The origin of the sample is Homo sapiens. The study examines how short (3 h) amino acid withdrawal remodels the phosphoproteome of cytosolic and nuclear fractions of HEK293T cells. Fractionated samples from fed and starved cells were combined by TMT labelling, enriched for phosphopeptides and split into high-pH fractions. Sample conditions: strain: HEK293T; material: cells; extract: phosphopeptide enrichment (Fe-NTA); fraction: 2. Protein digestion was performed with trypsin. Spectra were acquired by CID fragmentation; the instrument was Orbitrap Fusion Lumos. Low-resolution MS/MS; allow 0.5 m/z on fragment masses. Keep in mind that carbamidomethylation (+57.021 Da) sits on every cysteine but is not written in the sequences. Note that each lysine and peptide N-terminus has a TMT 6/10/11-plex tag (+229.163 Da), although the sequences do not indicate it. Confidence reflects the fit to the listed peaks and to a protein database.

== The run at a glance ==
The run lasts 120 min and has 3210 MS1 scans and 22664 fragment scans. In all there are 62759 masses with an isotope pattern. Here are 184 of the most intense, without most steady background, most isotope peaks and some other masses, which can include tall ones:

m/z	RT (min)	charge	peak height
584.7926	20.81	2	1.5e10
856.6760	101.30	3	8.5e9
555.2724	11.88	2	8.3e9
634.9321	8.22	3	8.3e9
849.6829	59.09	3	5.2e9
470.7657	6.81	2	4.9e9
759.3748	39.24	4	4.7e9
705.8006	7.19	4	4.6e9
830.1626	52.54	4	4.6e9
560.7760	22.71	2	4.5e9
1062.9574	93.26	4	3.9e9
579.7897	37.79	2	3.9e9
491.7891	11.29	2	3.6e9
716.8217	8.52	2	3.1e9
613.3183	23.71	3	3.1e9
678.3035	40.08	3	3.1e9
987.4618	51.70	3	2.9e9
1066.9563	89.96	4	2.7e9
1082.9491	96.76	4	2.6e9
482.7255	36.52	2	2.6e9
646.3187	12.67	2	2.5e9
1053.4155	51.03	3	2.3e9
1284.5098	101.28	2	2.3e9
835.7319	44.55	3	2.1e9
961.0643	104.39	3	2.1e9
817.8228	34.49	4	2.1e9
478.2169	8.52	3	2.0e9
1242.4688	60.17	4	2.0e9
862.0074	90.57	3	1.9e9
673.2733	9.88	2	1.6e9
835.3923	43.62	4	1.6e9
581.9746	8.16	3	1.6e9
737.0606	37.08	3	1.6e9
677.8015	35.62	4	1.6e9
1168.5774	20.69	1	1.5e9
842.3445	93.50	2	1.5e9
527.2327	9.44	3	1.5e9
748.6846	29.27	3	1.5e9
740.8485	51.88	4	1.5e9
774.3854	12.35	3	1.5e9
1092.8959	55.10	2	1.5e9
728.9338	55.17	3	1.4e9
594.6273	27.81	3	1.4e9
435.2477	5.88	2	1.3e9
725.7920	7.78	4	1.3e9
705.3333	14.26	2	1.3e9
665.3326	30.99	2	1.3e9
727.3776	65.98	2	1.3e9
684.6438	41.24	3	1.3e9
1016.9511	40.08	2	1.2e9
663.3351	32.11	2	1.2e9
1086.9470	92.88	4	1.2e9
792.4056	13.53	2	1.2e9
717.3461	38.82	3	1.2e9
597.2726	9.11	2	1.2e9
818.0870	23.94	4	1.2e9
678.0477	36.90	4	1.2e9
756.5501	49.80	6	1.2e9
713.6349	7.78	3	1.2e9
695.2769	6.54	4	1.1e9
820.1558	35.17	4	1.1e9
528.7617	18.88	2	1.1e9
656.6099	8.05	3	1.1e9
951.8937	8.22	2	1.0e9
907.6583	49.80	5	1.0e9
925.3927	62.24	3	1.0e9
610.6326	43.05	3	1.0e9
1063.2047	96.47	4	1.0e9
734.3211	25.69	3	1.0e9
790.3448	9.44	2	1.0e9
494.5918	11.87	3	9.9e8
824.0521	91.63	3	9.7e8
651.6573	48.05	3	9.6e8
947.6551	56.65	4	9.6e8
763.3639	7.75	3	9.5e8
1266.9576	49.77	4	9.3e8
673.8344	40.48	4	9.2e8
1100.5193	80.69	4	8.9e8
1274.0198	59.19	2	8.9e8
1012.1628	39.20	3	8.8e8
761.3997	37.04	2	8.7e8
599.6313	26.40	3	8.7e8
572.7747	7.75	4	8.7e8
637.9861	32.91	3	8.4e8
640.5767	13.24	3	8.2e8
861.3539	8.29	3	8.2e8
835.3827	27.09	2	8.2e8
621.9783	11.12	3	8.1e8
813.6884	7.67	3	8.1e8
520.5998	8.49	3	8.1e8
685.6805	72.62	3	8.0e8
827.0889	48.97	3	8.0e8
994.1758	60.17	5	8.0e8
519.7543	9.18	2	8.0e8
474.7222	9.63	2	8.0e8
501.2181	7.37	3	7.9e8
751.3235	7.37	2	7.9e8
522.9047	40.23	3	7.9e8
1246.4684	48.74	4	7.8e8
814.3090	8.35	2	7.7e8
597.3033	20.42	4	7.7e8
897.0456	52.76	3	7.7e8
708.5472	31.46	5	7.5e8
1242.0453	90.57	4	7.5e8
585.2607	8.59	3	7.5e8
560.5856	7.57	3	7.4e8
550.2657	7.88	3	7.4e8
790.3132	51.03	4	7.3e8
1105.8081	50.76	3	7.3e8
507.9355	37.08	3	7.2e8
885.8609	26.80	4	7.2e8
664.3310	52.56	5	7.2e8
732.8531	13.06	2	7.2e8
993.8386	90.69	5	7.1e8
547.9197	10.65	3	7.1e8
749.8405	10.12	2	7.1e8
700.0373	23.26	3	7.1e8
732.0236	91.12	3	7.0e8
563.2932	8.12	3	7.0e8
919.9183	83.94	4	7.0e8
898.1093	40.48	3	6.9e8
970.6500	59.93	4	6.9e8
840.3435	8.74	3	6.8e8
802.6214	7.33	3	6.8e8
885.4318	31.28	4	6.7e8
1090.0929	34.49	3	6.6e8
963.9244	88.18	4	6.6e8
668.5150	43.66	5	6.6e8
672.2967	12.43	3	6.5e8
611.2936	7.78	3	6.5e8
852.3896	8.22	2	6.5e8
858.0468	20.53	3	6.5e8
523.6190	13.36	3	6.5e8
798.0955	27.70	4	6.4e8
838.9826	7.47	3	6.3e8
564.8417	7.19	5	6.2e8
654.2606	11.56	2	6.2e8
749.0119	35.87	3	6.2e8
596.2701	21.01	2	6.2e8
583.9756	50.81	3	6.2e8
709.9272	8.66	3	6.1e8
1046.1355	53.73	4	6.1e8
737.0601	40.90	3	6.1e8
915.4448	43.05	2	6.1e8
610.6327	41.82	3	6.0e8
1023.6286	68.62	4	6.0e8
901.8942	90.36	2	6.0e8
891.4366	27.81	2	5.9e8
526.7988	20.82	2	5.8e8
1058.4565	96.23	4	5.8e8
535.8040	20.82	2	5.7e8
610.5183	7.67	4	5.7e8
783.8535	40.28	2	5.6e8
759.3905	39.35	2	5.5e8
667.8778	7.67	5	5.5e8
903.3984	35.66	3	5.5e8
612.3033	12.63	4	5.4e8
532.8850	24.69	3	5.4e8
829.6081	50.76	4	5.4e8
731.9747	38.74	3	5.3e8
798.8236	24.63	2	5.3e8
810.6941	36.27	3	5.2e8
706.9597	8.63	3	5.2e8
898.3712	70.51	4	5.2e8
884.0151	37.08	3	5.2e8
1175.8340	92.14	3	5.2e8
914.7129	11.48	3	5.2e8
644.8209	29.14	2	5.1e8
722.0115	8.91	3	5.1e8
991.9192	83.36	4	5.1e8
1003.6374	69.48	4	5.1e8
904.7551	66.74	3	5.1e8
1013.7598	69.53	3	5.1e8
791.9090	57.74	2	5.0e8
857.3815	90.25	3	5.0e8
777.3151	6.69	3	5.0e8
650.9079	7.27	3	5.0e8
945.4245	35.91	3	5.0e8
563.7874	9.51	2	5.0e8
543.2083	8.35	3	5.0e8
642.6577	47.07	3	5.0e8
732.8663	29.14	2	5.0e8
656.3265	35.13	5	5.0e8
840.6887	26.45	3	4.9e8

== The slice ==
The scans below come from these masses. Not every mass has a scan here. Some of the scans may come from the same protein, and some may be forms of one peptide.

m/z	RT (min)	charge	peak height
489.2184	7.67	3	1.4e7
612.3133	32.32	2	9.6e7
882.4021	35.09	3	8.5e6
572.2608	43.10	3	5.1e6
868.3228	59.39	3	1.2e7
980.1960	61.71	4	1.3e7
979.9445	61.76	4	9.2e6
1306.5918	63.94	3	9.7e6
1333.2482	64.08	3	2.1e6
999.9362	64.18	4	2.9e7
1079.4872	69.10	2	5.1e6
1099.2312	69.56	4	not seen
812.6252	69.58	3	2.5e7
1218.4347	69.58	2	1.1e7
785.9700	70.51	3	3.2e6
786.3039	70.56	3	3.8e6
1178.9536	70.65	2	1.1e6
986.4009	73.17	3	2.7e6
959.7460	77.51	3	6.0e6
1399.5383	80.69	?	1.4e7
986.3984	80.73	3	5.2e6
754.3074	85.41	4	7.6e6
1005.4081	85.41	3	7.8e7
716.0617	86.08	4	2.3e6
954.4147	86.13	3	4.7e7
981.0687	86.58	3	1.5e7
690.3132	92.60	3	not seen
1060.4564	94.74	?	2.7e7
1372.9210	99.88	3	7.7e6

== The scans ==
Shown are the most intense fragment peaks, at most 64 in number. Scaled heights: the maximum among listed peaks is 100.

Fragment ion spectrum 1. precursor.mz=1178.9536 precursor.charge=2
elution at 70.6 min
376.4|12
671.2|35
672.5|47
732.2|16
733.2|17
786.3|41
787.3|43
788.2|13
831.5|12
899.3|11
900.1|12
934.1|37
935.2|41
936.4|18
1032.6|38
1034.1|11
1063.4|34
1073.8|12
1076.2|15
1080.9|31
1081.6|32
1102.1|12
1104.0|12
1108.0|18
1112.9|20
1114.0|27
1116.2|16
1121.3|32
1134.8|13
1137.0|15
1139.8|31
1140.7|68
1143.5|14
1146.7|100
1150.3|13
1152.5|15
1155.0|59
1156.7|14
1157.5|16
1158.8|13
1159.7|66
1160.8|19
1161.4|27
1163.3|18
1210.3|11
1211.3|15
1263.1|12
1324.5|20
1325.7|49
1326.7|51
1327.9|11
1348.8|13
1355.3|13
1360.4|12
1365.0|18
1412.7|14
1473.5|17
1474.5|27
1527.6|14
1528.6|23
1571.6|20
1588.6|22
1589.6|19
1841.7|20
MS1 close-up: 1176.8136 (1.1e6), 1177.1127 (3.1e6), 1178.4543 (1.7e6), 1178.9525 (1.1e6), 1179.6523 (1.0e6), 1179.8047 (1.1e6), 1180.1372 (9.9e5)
Best candidate: YYDDIYFDS(ph)DSEDEDR selected as M+1 45% or YYDDIYFDSDS(ph)EDEDR selected as M+1 20%
The peaks do not settle the modification site.
Annotated peaks for the leading candidate:
* 671.2 = b3
* 732.2 = y6-H2O
* 733.2 = y6-NH3
* 786.3 = b4
* 899.3 = b5
* 934.1 = y8-H3PO4
* 1032.6 = y8
* 1324.5 = b8
* 1473.5 = b9-H2O
* 1588.6 = b10-H2O
* 1589.6 = b10-H2O isotope

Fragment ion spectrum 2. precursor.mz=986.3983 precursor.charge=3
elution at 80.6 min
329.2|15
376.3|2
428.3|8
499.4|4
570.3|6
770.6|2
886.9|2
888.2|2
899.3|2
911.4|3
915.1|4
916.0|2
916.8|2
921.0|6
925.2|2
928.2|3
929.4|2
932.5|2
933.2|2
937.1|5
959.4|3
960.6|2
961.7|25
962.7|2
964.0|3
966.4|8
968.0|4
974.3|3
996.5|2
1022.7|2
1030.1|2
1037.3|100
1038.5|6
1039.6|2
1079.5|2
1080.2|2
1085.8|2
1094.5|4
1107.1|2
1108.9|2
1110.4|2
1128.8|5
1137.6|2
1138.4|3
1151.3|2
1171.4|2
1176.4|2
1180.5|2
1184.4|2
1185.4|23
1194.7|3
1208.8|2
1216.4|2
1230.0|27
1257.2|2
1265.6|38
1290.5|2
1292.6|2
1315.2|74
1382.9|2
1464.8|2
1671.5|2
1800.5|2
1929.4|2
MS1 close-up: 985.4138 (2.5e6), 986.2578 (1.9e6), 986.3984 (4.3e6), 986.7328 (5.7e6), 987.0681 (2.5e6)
Best candidate: IMEET(ph)S(ph)GM(ox)EEEEEEESIAAVPGR 70% or IM(ox)EET(ph)S(ph)GMEEEEEEESIAAVPGR 25%
The peaks do not settle the modification site.
Annotated peaks for the leading candidate:
* 329.2 = y3
* 428.3 = y4
* 499.4 = y5
* 770.6 = y8
* 911.4 = y16++
* 974.3 = y18-H3PO4++
* 1030.1 = b14++
* 1094.5 = b15++
* 1137.6 = b7
* 1185.4 = b17-H2O++
* 1194.7 = b17++
* 1230.0 = b18++
* 1265.6 = b19++
* 1315.2 = b20++
* 1800.5 = b12

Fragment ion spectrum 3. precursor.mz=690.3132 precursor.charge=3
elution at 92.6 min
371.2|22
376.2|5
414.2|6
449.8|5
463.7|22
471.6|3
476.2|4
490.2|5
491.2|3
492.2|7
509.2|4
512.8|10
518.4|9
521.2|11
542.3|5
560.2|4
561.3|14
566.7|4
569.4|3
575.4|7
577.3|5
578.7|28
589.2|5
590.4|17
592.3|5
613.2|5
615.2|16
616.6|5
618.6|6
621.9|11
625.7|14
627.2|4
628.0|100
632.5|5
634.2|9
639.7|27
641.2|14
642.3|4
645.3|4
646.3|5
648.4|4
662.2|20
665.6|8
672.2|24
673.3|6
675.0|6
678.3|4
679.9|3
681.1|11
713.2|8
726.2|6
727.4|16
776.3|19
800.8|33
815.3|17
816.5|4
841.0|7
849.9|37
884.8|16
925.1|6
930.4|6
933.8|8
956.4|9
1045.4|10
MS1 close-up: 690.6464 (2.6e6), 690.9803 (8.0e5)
Best candidate: SSAS(ph)APDVDDPEAFPALA 35% or S(ph)SASAPDVDDPEAFPALA 30% or SS(ph)ASAPDVDDPEAFPALA 25%
The peaks do not settle the modification site.
Annotated peaks for the leading candidate:
* 371.2 = y4
* 376.2 = a2
* 518.4 = y5
* 521.2 = b9-H3PO4++
* 561.3 = b9-H2O++
* 578.7 = b10-H3PO4++
* 589.2 = y6
* 615.2 = b5-H3PO4
* 628.0 = b10++
* 713.2 = b5
* 727.4 = b13-H3PO4++
* 776.3 = b13++
* 800.8 = b14-H3PO4++
* 815.3 = y8
* 849.9 = b14++
* 884.8 = b16-H3PO4++
* 930.4 = y9
* 933.8 = b16++
* 1045.4 = y10

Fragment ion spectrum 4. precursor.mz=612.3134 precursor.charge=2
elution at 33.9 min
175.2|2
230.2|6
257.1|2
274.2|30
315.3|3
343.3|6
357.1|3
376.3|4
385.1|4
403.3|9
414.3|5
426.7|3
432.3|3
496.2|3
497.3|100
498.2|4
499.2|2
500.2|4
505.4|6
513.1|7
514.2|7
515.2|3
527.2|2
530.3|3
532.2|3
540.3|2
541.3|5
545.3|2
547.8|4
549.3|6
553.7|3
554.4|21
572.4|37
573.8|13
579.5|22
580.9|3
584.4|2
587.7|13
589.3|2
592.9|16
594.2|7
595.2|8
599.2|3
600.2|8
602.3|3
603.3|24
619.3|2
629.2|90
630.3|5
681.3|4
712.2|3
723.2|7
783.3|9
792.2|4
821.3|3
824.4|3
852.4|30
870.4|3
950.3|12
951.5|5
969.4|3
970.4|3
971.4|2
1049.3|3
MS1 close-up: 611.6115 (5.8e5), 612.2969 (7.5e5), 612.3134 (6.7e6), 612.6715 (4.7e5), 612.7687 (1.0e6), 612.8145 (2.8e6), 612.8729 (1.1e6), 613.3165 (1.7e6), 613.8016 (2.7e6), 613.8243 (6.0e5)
Best candidate: IAT(ph)PEEVR 98%
Annotated peaks:
* 175.2 = y1
* 257.1 = y2-NH3
* 274.2 = y2
* 343.3 = b1
* 385.1 = y3-H2O
* 403.3 = y3
* 414.3 = b2
* 497.3 = b3-H3PO4
* 498.2 = b3-H3PO4 isotope
* 532.2 = y4
* 595.2 = b3
* 603.3 = parent-H2O++
* 629.2 = y5
* 630.3 = y5 isotope
* 712.2 = y6-H3PO4
* 783.3 = y7-H3PO4
* 792.2 = y6-H2O
* 821.3 = b5
* 852.4 = b6-H3PO4
* 950.3 = b6

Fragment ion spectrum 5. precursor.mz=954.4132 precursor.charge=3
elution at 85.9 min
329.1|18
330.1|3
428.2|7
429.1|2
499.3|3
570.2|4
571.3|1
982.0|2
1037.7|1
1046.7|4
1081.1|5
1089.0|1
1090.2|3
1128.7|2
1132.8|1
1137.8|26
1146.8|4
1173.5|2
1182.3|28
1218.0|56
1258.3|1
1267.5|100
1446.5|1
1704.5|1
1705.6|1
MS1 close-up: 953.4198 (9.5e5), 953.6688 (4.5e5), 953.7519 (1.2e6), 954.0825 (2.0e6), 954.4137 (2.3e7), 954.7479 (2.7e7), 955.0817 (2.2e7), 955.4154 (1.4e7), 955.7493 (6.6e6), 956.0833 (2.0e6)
Best candidate: IMEETS(ph)GMEEEEEEESIAAVPGR 55% or IMEET(ph)SGMEEEEEEESIAAVPGR 30%
The peaks do not settle the modification site.
Annotated peaks for the leading candidate:
* 329.1 = y3
* 428.2 = y4
* 429.1 = y4 isotope
* 499.3 = y5
* 982.0 = b14++
* 1046.7 = b15++
* 1090.2 = b16++
* 1137.8 = b17-H2O++ or b17-NH3++
* 1146.8 = b17++
* 1182.3 = b18++
* 1218.0 = b19++ or b20-H3PO4++
* 1267.5 = b20++
* 1446.5 = b10
* 1704.5 = b12
* 1705.6 = b12 isotope

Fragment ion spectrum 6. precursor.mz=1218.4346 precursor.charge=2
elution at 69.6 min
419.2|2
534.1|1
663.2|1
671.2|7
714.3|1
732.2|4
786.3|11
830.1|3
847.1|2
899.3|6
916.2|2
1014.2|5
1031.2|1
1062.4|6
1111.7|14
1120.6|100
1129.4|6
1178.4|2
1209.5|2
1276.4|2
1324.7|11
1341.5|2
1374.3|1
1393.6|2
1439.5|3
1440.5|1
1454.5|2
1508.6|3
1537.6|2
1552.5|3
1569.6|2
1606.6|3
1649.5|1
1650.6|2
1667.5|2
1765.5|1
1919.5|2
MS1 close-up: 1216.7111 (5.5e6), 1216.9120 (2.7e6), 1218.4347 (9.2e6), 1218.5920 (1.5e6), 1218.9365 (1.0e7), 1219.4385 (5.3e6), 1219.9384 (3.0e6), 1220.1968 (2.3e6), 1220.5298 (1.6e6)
Best candidate: YYDDIYFDS(ph)DS(ph)EDEDR 99%
Annotated peaks:
* 419.2 = y3
* 534.1 = y4
* 663.2 = y5
* 671.2 = b3
* 732.2 = y6-H3PO4
* 786.3 = b4
* 830.1 = y6
* 847.1 = y7-H3PO4
* 899.3 = b5
* 1014.2 = y8-H3PO4
* 1062.4 = b6
* 1129.4 = y9-H3PO4
* 1276.4 = y10-H3PO4
* 1324.7 = b8
* 1393.6 = b9-H3PO4
* 1439.5 = y11-H3PO4
* 1440.5 = y11-H3PO4 isotope
* 1508.6 = b10-H3PO4
* 1537.6 = y11
* 1552.5 = y12-H3PO4
* 1606.6 = b10
* 1667.5 = y13-H3PO4

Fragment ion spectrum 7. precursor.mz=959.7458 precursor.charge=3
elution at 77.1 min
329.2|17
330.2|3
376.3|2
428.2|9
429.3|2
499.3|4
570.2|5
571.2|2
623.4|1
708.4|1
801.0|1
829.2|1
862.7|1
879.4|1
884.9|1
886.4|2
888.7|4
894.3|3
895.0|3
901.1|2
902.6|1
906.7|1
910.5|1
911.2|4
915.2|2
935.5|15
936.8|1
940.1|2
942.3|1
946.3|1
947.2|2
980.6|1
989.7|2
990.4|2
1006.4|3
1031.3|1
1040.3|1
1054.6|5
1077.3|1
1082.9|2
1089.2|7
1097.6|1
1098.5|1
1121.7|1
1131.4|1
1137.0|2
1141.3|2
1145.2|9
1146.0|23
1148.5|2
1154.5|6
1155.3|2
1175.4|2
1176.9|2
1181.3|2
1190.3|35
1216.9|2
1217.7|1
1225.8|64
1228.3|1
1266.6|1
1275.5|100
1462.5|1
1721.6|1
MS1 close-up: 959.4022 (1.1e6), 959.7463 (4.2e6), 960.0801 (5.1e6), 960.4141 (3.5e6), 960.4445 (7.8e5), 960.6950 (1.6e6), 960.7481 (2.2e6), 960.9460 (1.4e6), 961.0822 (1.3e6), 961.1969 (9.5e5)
Best candidate: IMEETS(ph)GM(ox)EEEEEEESIAAVPGR 45% or IMEET(ph)SGM(ox)EEEEEEESIAAVPGR 35% or IM(ox)EET(ph)SGMEEEEEEESIAAVPGR 5%
The peaks do not settle the modification site.
Annotated peaks for the leading candidate:
* 329.2 = y3
* 428.2 = y4
* 429.3 = y4 isotope
* 499.3 = y5
* 911.2 = y16++
* 989.7 = b14++
* 1054.6 = b15++
* 1145.2 = b17-H2O++
* 1154.5 = b17++
* 1190.3 = b18++
* 1225.8 = b19++
* 1275.5 = b20++

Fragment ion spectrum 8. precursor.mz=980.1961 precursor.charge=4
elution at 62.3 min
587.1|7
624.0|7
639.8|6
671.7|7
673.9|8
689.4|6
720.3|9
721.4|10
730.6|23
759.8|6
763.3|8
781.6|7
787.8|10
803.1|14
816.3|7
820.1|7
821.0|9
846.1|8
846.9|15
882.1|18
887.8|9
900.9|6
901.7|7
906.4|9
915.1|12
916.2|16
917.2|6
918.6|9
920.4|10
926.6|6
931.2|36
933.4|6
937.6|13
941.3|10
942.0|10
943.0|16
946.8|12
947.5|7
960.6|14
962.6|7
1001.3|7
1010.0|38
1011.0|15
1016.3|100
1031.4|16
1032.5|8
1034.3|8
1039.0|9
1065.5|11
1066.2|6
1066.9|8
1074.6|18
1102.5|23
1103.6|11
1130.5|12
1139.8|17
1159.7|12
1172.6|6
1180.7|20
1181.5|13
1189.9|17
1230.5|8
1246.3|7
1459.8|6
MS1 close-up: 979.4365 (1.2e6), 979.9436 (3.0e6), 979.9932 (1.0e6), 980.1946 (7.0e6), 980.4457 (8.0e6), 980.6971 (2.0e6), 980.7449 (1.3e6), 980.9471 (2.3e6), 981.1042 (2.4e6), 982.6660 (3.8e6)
Best candidate: DELTDLDQS(ph)NVTEETPEGEEHHPVADTENK selected as M+1 55% or DELTDLDQSNVT(ph)EETPEGEEHHPVADTENK selected as M+1 25% or DELTDLDQSNVTEET(ph)PEGEEHHPVADTENK selected as M+1 15%
The peaks do not settle the modification site.
Annotated peaks for the leading candidate:
* 587.1 = b3
* 720.3 = y4
* 803.1 = b5
* 906.4 = y6
* 916.2 = b6
* 917.2 = b6 isotope
* 1010.0 = y16++
* 1031.4 = b7
* 1032.5 = b7 isotope
* 1039.0 = y25+++
* 1074.6 = y17++
* 1102.5 = y8
* 1103.6 = y8 isotope
* 1189.9 = y19++

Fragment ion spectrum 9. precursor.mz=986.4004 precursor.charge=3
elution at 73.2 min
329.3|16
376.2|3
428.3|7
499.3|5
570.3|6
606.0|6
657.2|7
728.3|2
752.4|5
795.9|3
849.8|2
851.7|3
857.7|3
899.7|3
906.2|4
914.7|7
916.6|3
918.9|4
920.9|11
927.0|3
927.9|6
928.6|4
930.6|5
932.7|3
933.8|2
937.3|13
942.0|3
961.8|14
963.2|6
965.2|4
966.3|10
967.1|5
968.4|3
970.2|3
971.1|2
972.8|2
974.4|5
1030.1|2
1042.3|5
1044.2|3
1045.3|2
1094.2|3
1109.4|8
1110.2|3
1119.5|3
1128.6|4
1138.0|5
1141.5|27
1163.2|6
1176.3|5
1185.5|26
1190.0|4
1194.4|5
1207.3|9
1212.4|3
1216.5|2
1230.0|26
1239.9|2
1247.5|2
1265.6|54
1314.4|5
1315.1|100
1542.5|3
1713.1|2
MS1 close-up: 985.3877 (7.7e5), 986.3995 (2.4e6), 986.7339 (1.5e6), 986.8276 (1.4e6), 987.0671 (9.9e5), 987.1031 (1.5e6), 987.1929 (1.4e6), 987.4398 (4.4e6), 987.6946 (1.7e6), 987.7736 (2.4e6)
Best candidate: IMEET(ph)S(ph)GM(ox)EEEEEEESIAAVPGR 55% or IM(ox)EET(ph)S(ph)GMEEEEEEESIAAVPGR 35%
The peaks do not settle the modification site.
Annotated peaks for the leading candidate:
* 329.3 = y3
* 428.3 = y4
* 499.3 = y5
* 570.3 = y6
* 752.4 = y8-H2O
* 899.7 = y9
* 916.6 = b13-H3PO4++
* 1030.1 = b14++
* 1109.4 = a7
* 1119.5 = b7-H2O
* 1138.0 = b16++
* 1185.5 = b17-H2O++
* 1216.5 = b19-H3PO4++
* 1230.0 = b18++
* 1265.6 = b19++
* 1315.1 = b20++
* 1542.5 = b10

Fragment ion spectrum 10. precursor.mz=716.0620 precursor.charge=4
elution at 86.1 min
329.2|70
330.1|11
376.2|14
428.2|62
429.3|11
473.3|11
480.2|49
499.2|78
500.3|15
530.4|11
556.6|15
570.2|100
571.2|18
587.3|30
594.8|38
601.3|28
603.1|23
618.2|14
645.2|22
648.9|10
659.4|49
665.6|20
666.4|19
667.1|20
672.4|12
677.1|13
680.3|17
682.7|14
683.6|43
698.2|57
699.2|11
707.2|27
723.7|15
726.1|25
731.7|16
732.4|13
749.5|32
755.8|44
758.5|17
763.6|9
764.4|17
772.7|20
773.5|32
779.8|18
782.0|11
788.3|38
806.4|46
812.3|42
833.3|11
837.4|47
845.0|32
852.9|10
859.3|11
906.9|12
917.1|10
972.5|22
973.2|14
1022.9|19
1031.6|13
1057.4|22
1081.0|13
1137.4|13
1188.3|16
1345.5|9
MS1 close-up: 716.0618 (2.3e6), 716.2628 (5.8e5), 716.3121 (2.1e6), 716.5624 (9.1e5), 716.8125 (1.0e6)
Best candidate: IMEETS(ph)GMEEEEEEESIAAVPGR 75% or IMEET(ph)SGMEEEEEEESIAAVPGR 20%
The peaks do not settle the modification site.
Annotated peaks for the leading candidate:
* 329.2 = y3
* 428.2 = y4
* 429.3 = y4 isotope
* 499.2 = y5
* 500.3 = y5 isotope
* 570.2 = y6
* 571.2 = y6 isotope
* 594.8 = b8++
* 603.1 = b3
* 659.4 = b9++
* 732.4 = b4
* 772.7 = y14++
* 788.3 = b11++
* 833.3 = b5
* 837.4 = y15++
* 852.9 = b12++
* 1057.4 = b7
* 1081.0 = y20-H3PO4++ or b16-H2O++
* 1137.4 = b17-H2O++
* 1188.3 = b8

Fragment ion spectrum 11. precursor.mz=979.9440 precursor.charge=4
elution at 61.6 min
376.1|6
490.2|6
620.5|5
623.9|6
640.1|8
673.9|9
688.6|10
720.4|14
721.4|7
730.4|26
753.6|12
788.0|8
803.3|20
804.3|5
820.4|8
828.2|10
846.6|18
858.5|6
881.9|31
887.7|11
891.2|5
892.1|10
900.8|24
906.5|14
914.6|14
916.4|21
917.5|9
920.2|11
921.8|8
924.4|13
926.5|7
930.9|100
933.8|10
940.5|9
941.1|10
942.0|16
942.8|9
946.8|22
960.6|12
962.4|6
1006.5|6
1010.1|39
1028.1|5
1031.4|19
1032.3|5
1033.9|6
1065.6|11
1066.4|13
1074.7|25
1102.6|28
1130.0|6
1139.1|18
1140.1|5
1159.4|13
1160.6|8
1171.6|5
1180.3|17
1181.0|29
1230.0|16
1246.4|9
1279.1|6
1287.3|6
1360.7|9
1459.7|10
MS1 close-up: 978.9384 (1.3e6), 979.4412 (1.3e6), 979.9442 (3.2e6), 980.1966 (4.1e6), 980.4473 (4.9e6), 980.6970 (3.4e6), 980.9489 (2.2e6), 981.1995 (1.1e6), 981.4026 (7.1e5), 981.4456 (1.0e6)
Best candidate: DELTDLDQSNVTEET(ph)PEGEEHHPVADTENK 50% or DELTDLDQSNVT(ph)EETPEGEEHHPVADTENK 45%
The peaks do not settle the modification site.
Annotated peaks for the leading candidate:
* 376.1 = y1
* 490.2 = y2
* 620.5 = y9++
* 640.1 = y15+++
* 720.4 = y4
* 721.4 = y4 isotope
* 730.4 = b11++
* 753.6 = y11++ or y18-H3PO4+++
* 803.3 = b5
* 804.3 = b5 isotope
* 891.2 = y21+++
* 906.5 = y6
* 916.4 = b6
* 917.5 = b6 isotope
* 920.2 = y22+++
* 1031.4 = b7
* 1032.3 = b7 isotope
* 1033.9 = b26-H3PO4+++
* 1065.6 = y17-H3PO4++
* 1066.4 = b26+++
* 1102.6 = y8
* 1130.0 = y18-H3PO4++
* 1159.4 = b8
* 1160.6 = b8 isotope
* 1230.0 = y19++ or y20-H3PO4++
* 1246.4 = b9
* 1279.1 = y20++
* 1287.3 = y21-H3PO4++
* 1360.7 = b10
* 1459.7 = b11

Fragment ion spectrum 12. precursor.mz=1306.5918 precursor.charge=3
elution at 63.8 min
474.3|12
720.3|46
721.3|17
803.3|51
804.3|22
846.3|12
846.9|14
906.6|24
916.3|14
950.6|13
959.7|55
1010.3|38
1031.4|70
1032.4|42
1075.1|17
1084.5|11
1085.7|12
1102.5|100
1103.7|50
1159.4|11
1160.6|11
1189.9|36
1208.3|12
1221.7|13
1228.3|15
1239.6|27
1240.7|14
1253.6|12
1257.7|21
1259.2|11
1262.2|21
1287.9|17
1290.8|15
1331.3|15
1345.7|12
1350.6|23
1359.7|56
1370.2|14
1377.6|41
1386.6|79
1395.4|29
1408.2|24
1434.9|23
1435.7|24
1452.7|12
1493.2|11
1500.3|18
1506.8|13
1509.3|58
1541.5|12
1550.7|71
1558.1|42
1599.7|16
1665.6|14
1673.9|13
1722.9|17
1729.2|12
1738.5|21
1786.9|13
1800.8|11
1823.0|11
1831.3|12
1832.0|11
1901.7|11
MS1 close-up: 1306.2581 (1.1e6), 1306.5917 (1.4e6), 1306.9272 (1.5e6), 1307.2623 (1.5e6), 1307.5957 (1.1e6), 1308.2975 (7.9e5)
Best candidate: DELTDLDQS(ph)N(deam)VTEETPEGEEHHPVADTENK 50% or DELTDLDQ(deam)S(ph)NVTEETPEGEEHHPVADTENK 15% or DELTDLDQS(ph)NVTEETPEGEEHHPVADTEN(deam)K 10% or DELTDLDQS(ph)NVTEETPEGEEHHPVADTENK selected as M+1 10%
Either deamidation, or the instrument picked a heavier isotope.
Annotated peaks for the leading candidate:
* 474.3 = b2
* 720.3 = y4
* 721.3 = y4 isotope
* 803.3 = b5
* 804.3 = b5 isotope
* 846.3 = y13++
* 916.3 = b6
* 950.6 = y15-H2O++ or b14++
* 959.7 = y15++
* 1010.3 = y16++
* 1031.4 = b7
* 1032.4 = b7 isotope
* 1084.5 = y8-H2O
* 1102.5 = y8
* 1103.7 = y8 isotope
* 1159.4 = b8
* 1189.9 = y19++
* 1239.6 = y9
* 1240.7 = y9 isotope
* 1331.3 = y22-H3PO4++ or b21-H2O++
* 1359.7 = b22-H3PO4++ or y10-NH3
* 1408.2 = b23-H3PO4++
* 1452.7 = y24-H3PO4++
* 1493.2 = b25-H3PO4++ or y24-NH3++
* 1506.8 = b24++
* 1509.3 = y25-H3PO4++
* 1550.7 = b26-H3PO4++
* 1558.1 = y25++
* 1599.7 = b26++
* 1665.6 = b28-H3PO4++
* 1722.9 = y28++ or b29-H3PO4++
* 1738.5 = y29-H3PO4++

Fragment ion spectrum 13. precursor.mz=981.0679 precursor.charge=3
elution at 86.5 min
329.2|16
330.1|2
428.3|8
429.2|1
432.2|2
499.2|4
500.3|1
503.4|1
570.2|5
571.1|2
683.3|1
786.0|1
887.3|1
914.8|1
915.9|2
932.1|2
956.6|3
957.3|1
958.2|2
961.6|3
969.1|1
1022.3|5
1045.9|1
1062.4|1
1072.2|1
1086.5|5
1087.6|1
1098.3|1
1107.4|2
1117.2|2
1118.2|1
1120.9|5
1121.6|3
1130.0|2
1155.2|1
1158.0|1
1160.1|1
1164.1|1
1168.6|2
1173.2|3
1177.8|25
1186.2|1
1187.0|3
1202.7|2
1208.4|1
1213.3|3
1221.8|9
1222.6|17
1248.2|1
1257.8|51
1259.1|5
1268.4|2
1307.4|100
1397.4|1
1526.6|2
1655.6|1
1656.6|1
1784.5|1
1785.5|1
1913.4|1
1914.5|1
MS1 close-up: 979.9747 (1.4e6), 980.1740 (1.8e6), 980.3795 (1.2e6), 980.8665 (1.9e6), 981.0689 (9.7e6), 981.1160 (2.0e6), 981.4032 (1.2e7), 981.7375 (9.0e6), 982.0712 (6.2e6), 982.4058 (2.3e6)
Best candidate: IMEET(ph)S(ph)GMEEEEEEESIAAVPGR 90%
Annotated peaks:
* 329.2 = y3
* 428.3 = y4
* 429.2 = y4 isotope
* 499.2 = y5
* 500.3 = y5 isotope
* 1022.3 = b14++
* 1086.5 = b15++
* 1173.2 = b18-H3PO4++
* 1177.8 = b17-H2O++
* 1221.8 = b18++
* 1257.8 = b19++
* 1307.4 = b20++

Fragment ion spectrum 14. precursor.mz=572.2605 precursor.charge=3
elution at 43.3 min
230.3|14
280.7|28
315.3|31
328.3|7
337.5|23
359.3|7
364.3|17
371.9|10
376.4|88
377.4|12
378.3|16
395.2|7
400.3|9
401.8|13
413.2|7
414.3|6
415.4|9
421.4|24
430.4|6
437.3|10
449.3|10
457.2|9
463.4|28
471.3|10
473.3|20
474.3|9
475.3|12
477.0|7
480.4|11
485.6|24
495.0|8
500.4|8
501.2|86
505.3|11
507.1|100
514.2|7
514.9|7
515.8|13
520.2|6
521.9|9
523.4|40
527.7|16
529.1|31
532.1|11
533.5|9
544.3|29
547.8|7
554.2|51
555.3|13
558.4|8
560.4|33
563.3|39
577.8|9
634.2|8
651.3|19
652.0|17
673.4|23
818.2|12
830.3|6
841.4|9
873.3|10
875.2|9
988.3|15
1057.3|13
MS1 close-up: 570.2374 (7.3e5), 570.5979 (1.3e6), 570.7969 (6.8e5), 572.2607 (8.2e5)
Best candidate: Y(ph)SEEGLS(ph)PSK 65% or YS(ph)EEGLS(ph)PSK 35%
The peaks do not settle the modification site.
Annotated peaks for the leading candidate:
* 280.7 = b2++ or y3++
* 315.3 = y4-H3PO4++
* 359.3 = y1-NH3
* 364.3 = y4++
* 371.9 = y5-H3PO4++
* 376.4 = y1
* 377.4 = y1 isotope
* 400.3 = y6-H3PO4++
* 449.3 = y6++
* 463.4 = y2
* 473.3 = b1
* 495.0 = b6++
* 514.2 = y7++
* 560.4 = y3
* 577.8 = b8-H3PO4++

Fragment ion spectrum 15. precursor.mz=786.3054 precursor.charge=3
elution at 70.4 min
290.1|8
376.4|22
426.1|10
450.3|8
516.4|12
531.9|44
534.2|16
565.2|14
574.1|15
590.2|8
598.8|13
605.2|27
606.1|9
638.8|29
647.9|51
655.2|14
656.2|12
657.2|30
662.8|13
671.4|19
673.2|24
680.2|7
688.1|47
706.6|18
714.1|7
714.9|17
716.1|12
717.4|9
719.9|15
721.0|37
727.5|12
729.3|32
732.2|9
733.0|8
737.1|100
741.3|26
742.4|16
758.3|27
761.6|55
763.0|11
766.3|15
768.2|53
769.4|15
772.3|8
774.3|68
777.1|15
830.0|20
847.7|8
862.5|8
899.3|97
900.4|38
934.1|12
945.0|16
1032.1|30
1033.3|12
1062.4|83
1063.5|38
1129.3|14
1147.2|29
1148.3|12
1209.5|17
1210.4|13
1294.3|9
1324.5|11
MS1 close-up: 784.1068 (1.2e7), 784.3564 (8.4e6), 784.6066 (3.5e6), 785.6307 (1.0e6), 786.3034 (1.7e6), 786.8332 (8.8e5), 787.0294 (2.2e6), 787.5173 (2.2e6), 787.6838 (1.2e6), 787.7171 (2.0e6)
Best candidate: YYDDIYFDSDS(ph)EDEDR selected as M+1 90% or YYDDIYFDS(ph)DSEDEDR selected as M+1 10%
The peaks do not settle the modification site.
Annotated peaks for the leading candidate:
* 290.1 = y2
* 450.3 = b5++
* 516.4 = y8++
* 531.9 = b6++
* 534.2 = y4
* 574.1 = y9++
* 598.8 = y10-H3PO4++
* 647.9 = y10++
* 662.8 = b8++
* 671.4 = b3
* 680.2 = y11-H3PO4++
* 706.6 = b9++
* 729.3 = y11++
* 732.2 = y6-H3PO4
* 758.3 = a4
* 768.2 = b4-H2O
* 769.4 = b4-H2O isotope
* 830.0 = y6
* 847.7 = b11++
* 862.5 = b12-H3PO4++
* 899.3 = b5
* 900.4 = b5 isotope
* 934.1 = y8-H3PO4
* 945.0 = y7
* 1032.1 = y8
* 1062.4 = b6
* 1063.5 = b6 isotope
* 1147.2 = y9
* 1148.3 = y9 isotope
* 1209.5 = b7
* 1210.4 = b7 isotope
* 1294.3 = y10
* 1324.5 = b8

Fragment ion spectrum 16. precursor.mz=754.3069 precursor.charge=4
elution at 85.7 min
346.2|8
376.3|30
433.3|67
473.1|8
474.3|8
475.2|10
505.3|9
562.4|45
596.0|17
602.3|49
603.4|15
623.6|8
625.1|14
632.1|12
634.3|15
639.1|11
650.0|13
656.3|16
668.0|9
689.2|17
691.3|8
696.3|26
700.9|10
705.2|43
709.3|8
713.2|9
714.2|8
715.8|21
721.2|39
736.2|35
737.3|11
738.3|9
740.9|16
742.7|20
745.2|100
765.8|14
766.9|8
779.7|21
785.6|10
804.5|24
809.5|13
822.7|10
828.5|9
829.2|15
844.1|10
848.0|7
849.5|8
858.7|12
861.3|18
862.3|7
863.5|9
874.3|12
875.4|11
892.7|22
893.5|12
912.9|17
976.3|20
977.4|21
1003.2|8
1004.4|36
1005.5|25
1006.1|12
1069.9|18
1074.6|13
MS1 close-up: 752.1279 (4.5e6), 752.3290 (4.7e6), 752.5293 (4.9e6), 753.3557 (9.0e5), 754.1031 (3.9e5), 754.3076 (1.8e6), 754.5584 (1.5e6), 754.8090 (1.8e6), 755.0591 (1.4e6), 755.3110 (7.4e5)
Best candidate: TEDGGWEWS(ph)DDEFDEESEEGK 85% or TEDGGWEWSDDEFDEES(ph)EEGK 15%
The peaks do not settle the modification site.
Annotated peaks for the leading candidate:
* 346.2 = y4++
* 376.3 = y1
* 433.3 = y2
* 562.4 = y3
* 632.1 = b4
* 650.0 = y9++
* 689.2 = b5
* 691.3 = y4
* 745.2 = b11-H3PO4++
* 912.9 = y13++
* 1004.4 = b7
* 1006.1 = y14++
* 1069.9 = b16-H3PO4++

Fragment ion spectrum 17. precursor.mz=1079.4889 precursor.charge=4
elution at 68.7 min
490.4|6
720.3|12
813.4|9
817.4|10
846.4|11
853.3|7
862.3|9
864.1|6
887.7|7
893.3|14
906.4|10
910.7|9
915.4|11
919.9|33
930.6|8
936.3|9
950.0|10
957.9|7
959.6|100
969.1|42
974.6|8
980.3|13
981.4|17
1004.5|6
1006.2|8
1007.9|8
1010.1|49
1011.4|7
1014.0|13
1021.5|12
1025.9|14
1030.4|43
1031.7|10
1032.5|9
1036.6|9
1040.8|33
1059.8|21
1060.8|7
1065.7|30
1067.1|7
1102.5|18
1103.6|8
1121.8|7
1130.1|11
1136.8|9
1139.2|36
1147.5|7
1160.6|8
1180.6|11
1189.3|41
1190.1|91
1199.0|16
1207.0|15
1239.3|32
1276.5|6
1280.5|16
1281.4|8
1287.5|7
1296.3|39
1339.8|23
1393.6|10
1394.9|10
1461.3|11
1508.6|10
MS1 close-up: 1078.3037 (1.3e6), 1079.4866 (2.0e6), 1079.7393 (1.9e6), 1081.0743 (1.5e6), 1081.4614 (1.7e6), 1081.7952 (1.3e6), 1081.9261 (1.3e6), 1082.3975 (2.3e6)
Best candidate: QIS(ph)YNYSDLDQSNVTEETPEGEEHHPVADTENK selected as M+1 80% or QISY(ph)NYSDLDQSNVTEETPEGEEHHPVADTENK selected as M+1 10% or QISYNYS(ph)DLDQSNVTEETPEGEEHHPVADTENK selected as M+1 5%
The peaks do not settle the modification site.
Annotated peaks for the leading candidate:
* 490.4 = y2
* 720.3 = y4
* 817.4 = b5-H3PO4 or y5-H2O
* 846.4 = y13++
* 906.4 = y6
* 915.4 = b5
* 936.3 = y23+++
* 959.6 = y15++
* 974.6 = y24+++
* 980.3 = b6-H3PO4
* 1010.1 = y16++
* 1102.5 = y8
* 1103.6 = y8 isotope
* 1130.1 = y18-H2O++
* 1136.8 = b27+++
* 1139.2 = y18++
* 1147.5 = b7-H2O
* 1160.6 = b28+++
* 1180.6 = y19-H2O++
* 1189.3 = y19++
* 1239.3 = y20++ or y9
* 1280.5 = b8
* 1281.4 = b8 isotope
* 1296.3 = y21++
* 1339.8 = y22++
* 1393.6 = b9
* 1461.3 = y24++
* 1508.6 = b10

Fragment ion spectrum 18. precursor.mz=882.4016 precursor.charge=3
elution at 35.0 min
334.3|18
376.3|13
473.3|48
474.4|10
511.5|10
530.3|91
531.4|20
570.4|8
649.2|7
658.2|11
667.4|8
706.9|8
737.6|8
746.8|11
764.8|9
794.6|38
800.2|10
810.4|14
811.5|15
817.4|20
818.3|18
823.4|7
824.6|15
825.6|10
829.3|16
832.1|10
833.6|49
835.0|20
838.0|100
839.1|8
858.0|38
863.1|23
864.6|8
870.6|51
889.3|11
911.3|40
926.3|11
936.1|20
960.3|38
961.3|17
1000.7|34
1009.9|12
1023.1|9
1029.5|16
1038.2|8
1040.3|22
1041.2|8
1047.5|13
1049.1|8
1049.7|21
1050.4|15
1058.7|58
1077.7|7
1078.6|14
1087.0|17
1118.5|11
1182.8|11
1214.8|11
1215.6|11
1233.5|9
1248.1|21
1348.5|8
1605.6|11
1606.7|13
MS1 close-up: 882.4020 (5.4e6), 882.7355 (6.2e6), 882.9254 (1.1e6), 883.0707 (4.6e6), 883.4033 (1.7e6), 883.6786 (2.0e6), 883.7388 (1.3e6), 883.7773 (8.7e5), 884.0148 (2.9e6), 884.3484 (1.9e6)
Best candidate: SEGEGEAASADDGSLNTS(ph)GAGPK 95% or SEGEGEAASADDGSLNT(ph)SGAGPK 5%
The peaks do not settle the modification site.
Annotated peaks for the leading candidate:
* 376.3 = y1
* 473.3 = y2
* 474.4 = y2 isotope
* 530.3 = y3
* 531.4 = y3 isotope
* 649.2 = y11++
* 658.2 = y5
* 706.9 = y12++
* 737.6 = b14-H2O++
* 746.8 = b14++
* 764.8 = y13++
* 794.6 = y15-H3PO4++ or b15-H2O++
* 800.2 = b6-H2O or y14++
* 889.3 = b7
* 911.3 = b17++
* 926.3 = y7
* 960.3 = b8
* 961.3 = b8 isotope
* 1009.9 = b20-H3PO4++
* 1023.1 = b19++ or y20-H3PO4++
* 1038.2 = b21-H3PO4++
* 1047.5 = b9
* 1058.7 = b20++
* 1077.7 = b21-H2O++
* 1087.0 = b21++
* 1118.5 = b10
* 1233.5 = b11
* 1348.5 = b12
* 1605.6 = b15
* 1606.7 = b15 isotope

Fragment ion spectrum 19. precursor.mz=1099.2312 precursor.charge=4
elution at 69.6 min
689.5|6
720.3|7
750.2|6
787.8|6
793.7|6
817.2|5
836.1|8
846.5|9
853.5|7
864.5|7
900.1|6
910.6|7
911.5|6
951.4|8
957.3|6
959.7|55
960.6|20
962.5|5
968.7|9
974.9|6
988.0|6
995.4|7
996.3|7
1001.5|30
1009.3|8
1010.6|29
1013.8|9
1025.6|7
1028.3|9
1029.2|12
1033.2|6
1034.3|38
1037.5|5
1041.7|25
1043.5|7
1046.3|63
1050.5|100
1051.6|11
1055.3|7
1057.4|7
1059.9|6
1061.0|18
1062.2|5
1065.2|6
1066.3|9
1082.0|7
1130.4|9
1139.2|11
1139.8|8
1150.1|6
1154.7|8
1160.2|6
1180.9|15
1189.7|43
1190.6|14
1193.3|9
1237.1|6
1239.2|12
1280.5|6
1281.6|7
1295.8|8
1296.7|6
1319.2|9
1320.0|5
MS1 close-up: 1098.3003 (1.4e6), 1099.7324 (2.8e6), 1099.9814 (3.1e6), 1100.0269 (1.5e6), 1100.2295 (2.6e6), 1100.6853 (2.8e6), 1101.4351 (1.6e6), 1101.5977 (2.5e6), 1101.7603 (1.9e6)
Best candidate: QIS(ph)YNYSDLDQS(ph)NVTEETPEGEEHHPVADTENK 15% or QIS(ph)YNYSDLDQSNVTEET(ph)PEGEEHHPVADTENK 10% or QIS(ph)YNYS(ph)DLDQSNVTEETPEGEEHHPVADTENK 10% or QIS(ph)YNYSDLDQSNVT(ph)EETPEGEEHHPVADTENK 5%
The peaks do not settle the modification site.
Annotated peaks for the leading candidate:
* 720.3 = y4
* 846.5 = y13++
* 959.7 = y15++ or b13++
* 1050.5 = a6 or b15-H2O++
* 1139.2 = y18++
* 1139.8 = b17-H3PO4++
* 1189.7 = y19++
* 1239.2 = y20++ or b18++
* 1280.5 = b8

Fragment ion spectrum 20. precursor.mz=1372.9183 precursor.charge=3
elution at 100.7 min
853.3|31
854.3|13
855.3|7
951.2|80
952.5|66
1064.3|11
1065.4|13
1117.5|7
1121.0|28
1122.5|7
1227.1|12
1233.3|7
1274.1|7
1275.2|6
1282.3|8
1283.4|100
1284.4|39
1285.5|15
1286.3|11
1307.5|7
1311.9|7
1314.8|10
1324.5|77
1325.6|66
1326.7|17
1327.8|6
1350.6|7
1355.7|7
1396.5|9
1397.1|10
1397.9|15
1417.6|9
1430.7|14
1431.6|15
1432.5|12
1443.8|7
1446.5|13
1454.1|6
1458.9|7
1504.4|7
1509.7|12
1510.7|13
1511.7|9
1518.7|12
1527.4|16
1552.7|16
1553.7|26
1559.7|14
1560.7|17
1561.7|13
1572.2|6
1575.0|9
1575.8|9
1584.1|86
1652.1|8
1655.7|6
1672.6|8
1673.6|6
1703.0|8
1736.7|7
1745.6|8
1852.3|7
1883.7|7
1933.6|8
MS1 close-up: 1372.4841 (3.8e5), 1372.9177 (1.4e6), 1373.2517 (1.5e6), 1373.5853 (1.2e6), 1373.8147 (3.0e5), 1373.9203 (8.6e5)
Best candidate: ANFDEENAYFEDEEEDSSNVDLPYIPAENS(ph)PTR selected as M+1 75% or ANFDEENAYFEDEEEDSSNVDLPYIPAENSPT(ph)R selected as M+1 10%
The peaks do not settle the modification site.
Annotated peaks for the leading candidate:
* 853.3 = y8-H3PO4
* 951.2 = y8
* 1064.3 = y9
* 1233.3 = b19++
* 1283.4 = b9
* 1284.4 = b9 isotope
* 1307.5 = y11-NH3
* 1324.5 = y11
* 1325.6 = y11 isotope
* 1396.5 = b22++
* 1430.7 = b10
* 1431.6 = b10 isotope
* 1552.7 = y13
* 1553.7 = y14-H3PO4
* 1559.7 = b11
* 1655.7 = y28++

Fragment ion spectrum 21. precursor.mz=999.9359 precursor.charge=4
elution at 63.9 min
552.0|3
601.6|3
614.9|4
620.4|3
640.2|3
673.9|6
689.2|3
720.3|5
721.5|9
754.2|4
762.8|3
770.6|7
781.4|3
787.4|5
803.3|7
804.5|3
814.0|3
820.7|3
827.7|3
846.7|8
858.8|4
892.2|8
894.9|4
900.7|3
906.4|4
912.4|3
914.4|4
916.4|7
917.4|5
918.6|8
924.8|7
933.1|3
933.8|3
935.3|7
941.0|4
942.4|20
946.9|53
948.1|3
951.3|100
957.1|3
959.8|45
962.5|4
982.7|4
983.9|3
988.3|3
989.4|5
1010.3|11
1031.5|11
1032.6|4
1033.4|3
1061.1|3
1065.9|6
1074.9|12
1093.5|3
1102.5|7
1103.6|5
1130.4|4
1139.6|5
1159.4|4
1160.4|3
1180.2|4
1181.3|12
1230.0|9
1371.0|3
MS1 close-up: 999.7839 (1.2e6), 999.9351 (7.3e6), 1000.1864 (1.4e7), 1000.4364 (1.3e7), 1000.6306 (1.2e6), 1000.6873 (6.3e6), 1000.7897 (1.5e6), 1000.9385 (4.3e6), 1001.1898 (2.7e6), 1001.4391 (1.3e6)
Best candidate: DELTDLDQS(ph)NVTEET(ph)PEGEEHHPVADTENK 55% or DELTDLDQS(ph)NVT(ph)EETPEGEEHHPVADTENK 25%
The peaks do not settle the modification site.
Annotated peaks for the leading candidate:
* 720.3 = y4
* 721.5 = b11-H3PO4++
* 803.3 = b5
* 804.5 = b5 isotope
* 846.7 = y13++
* 906.4 = y6
* 916.4 = b6
* 917.4 = b6 isotope
* 946.9 = y22+++
* 959.8 = y15++
* 1031.5 = b7
* 1032.6 = b7 isotope
* 1102.5 = y8
* 1103.6 = y8 isotope
* 1159.4 = b8
* 1160.4 = b8 isotope
* 1230.0 = y20-H3PO4++ or y19++

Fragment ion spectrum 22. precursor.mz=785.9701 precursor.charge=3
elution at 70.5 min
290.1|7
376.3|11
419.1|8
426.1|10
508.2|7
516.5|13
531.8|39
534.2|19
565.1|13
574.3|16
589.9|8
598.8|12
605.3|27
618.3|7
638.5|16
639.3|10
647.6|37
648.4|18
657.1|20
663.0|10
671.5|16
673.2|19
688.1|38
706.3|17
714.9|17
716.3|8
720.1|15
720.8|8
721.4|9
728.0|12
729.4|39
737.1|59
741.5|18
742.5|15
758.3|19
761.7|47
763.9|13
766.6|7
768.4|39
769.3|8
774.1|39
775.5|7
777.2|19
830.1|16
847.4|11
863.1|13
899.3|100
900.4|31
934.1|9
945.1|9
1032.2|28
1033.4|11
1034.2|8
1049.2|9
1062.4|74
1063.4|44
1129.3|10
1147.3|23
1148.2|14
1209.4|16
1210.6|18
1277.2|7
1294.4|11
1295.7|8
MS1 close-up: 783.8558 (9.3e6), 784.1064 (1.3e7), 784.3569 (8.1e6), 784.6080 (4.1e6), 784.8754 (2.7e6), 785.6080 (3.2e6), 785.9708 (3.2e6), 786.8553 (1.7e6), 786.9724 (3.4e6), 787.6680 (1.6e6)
Compared with scan 6, this peptide measures about 79.97 Da lighter. The peaks in common include that scan's b5, b6, y3, y4 and y6.
Best candidate: YYDDIYFDSDS(ph)EDEDR 98%
Annotated peaks:
* 290.1 = y2
* 419.1 = y3
* 516.5 = y8++
* 531.8 = b6++
* 534.2 = y4
* 565.1 = y9-H2O++
* 574.3 = y9++
* 598.8 = y10-H3PO4++
* 605.3 = b7++
* 647.6 = y10++
* 663.0 = y5 or b8++
* 706.3 = b9++
* 720.1 = y11-H2O++
* 729.4 = y11++
* 758.3 = a4
* 763.9 = b10++
* 830.1 = y6
* 847.4 = b11++
* 863.1 = b12-H3PO4++
* 899.3 = b5
* 900.4 = b5 isotope
* 945.1 = y7
* 1032.2 = y8
* 1062.4 = b6
* 1063.4 = b6 isotope
* 1147.3 = y9
* 1148.2 = y9 isotope
* 1209.4 = b7
* 1277.2 = y10-NH3
* 1294.4 = y10

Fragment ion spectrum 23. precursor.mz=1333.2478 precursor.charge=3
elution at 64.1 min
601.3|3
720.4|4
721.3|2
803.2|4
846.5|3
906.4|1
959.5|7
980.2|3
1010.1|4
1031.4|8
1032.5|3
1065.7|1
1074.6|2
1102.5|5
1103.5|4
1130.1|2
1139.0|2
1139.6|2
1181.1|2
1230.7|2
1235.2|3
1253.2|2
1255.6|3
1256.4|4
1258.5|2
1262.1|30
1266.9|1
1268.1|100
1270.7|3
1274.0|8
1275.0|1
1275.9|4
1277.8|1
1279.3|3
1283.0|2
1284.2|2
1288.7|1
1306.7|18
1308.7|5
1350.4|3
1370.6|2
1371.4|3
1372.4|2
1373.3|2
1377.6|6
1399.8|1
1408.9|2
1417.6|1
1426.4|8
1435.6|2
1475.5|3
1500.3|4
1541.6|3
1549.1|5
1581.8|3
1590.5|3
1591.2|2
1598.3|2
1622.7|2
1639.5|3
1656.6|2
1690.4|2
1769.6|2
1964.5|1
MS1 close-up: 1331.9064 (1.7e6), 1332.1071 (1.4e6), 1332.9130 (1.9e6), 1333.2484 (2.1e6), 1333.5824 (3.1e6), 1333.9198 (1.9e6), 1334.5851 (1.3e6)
Best candidate: DELTDLDQS(ph)NVT(ph)EETPEGEEHHPVADTENK selected as M+1 60% or DELTDLDQS(ph)NVTEET(ph)PEGEEHHPVADTENK selected as M+1 20%
The peaks do not settle the modification site.
Annotated peaks for the leading candidate:
* 601.3 = y3-H2O
* 720.4 = y4
* 721.3 = y4 isotope
* 803.2 = b5
* 846.5 = y13++
* 959.5 = y15++
* 1010.1 = y16++
* 1074.6 = y17++
* 1102.5 = y8
* 1103.5 = y8 isotope
* 1262.1 = b20-H3PO4++
* 1581.8 = b25++
* 1590.5 = b26-H3PO4++
* 1656.6 = y27-H3PO4++

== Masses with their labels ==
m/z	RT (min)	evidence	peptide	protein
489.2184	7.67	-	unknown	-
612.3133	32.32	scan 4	IAT(ph)PEEVR	BAZ2A
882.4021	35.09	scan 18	SEGEGEAASADDGSLNTS(ph)GAGPK (site uncertain)	BABAM1
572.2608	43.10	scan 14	Y(ph)SEEGLS(ph)PSK (site uncertain)	BAZ2A
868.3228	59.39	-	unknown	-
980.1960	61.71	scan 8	DELTDLDQS(ph)NVTEETPEGEEHHPVADTENK selected as M+1 (site uncertain)	a variant or close relative of SERBP1
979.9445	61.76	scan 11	DELTDLDQSNVTEET(ph)PEGEEHHPVADTENK (site uncertain)	a variant or close relative of SERBP1
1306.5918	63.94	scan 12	DELTDLDQS(ph)N(deam)VTEETPEGEEHHPVADTENK (uncertain)	a variant or close relative of SERBP1
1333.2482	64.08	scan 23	DELTDLDQS(ph)NVT(ph)EETPEGEEHHPVADTENK selected as M+1 (uncertain)	a variant or close relative of SERBP1, if the peptide is right
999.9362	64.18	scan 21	DELTDLDQS(ph)NVTEET(ph)PEGEEHHPVADTENK (site uncertain)	a variant or close relative of SERBP1
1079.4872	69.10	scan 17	QIS(ph)YNYSDLDQSNVTEETPEGEEHHPVADTENK selected as M+1 (site uncertain)	SERBP1
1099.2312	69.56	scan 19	QIS(ph)YNYSDLDQS(ph)NVTEETPEGEEHHPVADTENK (only a guess)	SERBP1, if the peptide is right
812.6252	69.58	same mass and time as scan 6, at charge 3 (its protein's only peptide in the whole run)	YYDDIYFDS(ph)DS(ph)EDEDR	EAPP (rests on one peptide)
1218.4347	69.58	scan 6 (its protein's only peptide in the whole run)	YYDDIYFDS(ph)DS(ph)EDEDR	EAPP (rests on one peptide)
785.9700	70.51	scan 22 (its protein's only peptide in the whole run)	YYDDIYFDSDS(ph)EDEDR	EAPP (rests on one peptide)
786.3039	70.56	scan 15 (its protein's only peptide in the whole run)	YYDDIYFDSDS(ph)EDEDR selected as M+1 (site uncertain)	EAPP (rests on one peptide)
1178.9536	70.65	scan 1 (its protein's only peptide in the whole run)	YYDDIYFDS(ph)DSEDEDR selected as M+1 (only a guess)	EAPP, if the peptide is right (rests on one peptide)
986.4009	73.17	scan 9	IMEET(ph)S(ph)GM(ox)EEEEEEESIAAVPGR (site uncertain)	BAZ2A
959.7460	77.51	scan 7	IMEETS(ph)GM(ox)EEEEEEESIAAVPGR (site uncertain)	BAZ2A
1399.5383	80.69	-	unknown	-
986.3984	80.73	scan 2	IMEET(ph)S(ph)GM(ox)EEEEEEESIAAVPGR (site uncertain)	BAZ2A
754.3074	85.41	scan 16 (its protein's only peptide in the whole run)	TEDGGWEWS(ph)DDEFDEESEEGK (site uncertain)	OXSR1 (rests on one peptide)
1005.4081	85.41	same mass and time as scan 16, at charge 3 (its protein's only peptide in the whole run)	TEDGGWEWS(ph)DDEFDEESEEGK (site uncertain)	OXSR1 (rests on one peptide)
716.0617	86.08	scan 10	IMEETS(ph)GMEEEEEEESIAAVPGR (site uncertain)	BAZ2A
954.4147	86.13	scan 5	IMEETS(ph)GMEEEEEEESIAAVPGR (site uncertain)	BAZ2A
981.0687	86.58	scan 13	IMEET(ph)S(ph)GMEEEEEEESIAAVPGR	BAZ2A
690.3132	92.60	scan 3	SSAS(ph)APDVDDPEAFPALA (site uncertain)	SERBP1
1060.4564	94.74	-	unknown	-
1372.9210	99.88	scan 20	ANFDEENAYFEDEEEDSSNVDLPYIPAENS(ph)PTR selected as M+1 (site uncertain)	DDX42

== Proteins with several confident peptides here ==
- Scans 2, 4, 5, 7, 9, 10, 13 and 14: 3 peptides of Bromodomain adjacent to zinc finger domain protein 2A (BAZ2A, Q9UIF9). These scans cover residues 546-553, 1046-1068 and 1777-1786 of its 1905 residues.
- Scans 3, 8, 11, 12, 17 and 21: 3 peptides of SERPINE1 mRNA-binding protein 1 (SERBP1, Q8NC51) or of its close relatives. Scans 19 and 23 may belong here too.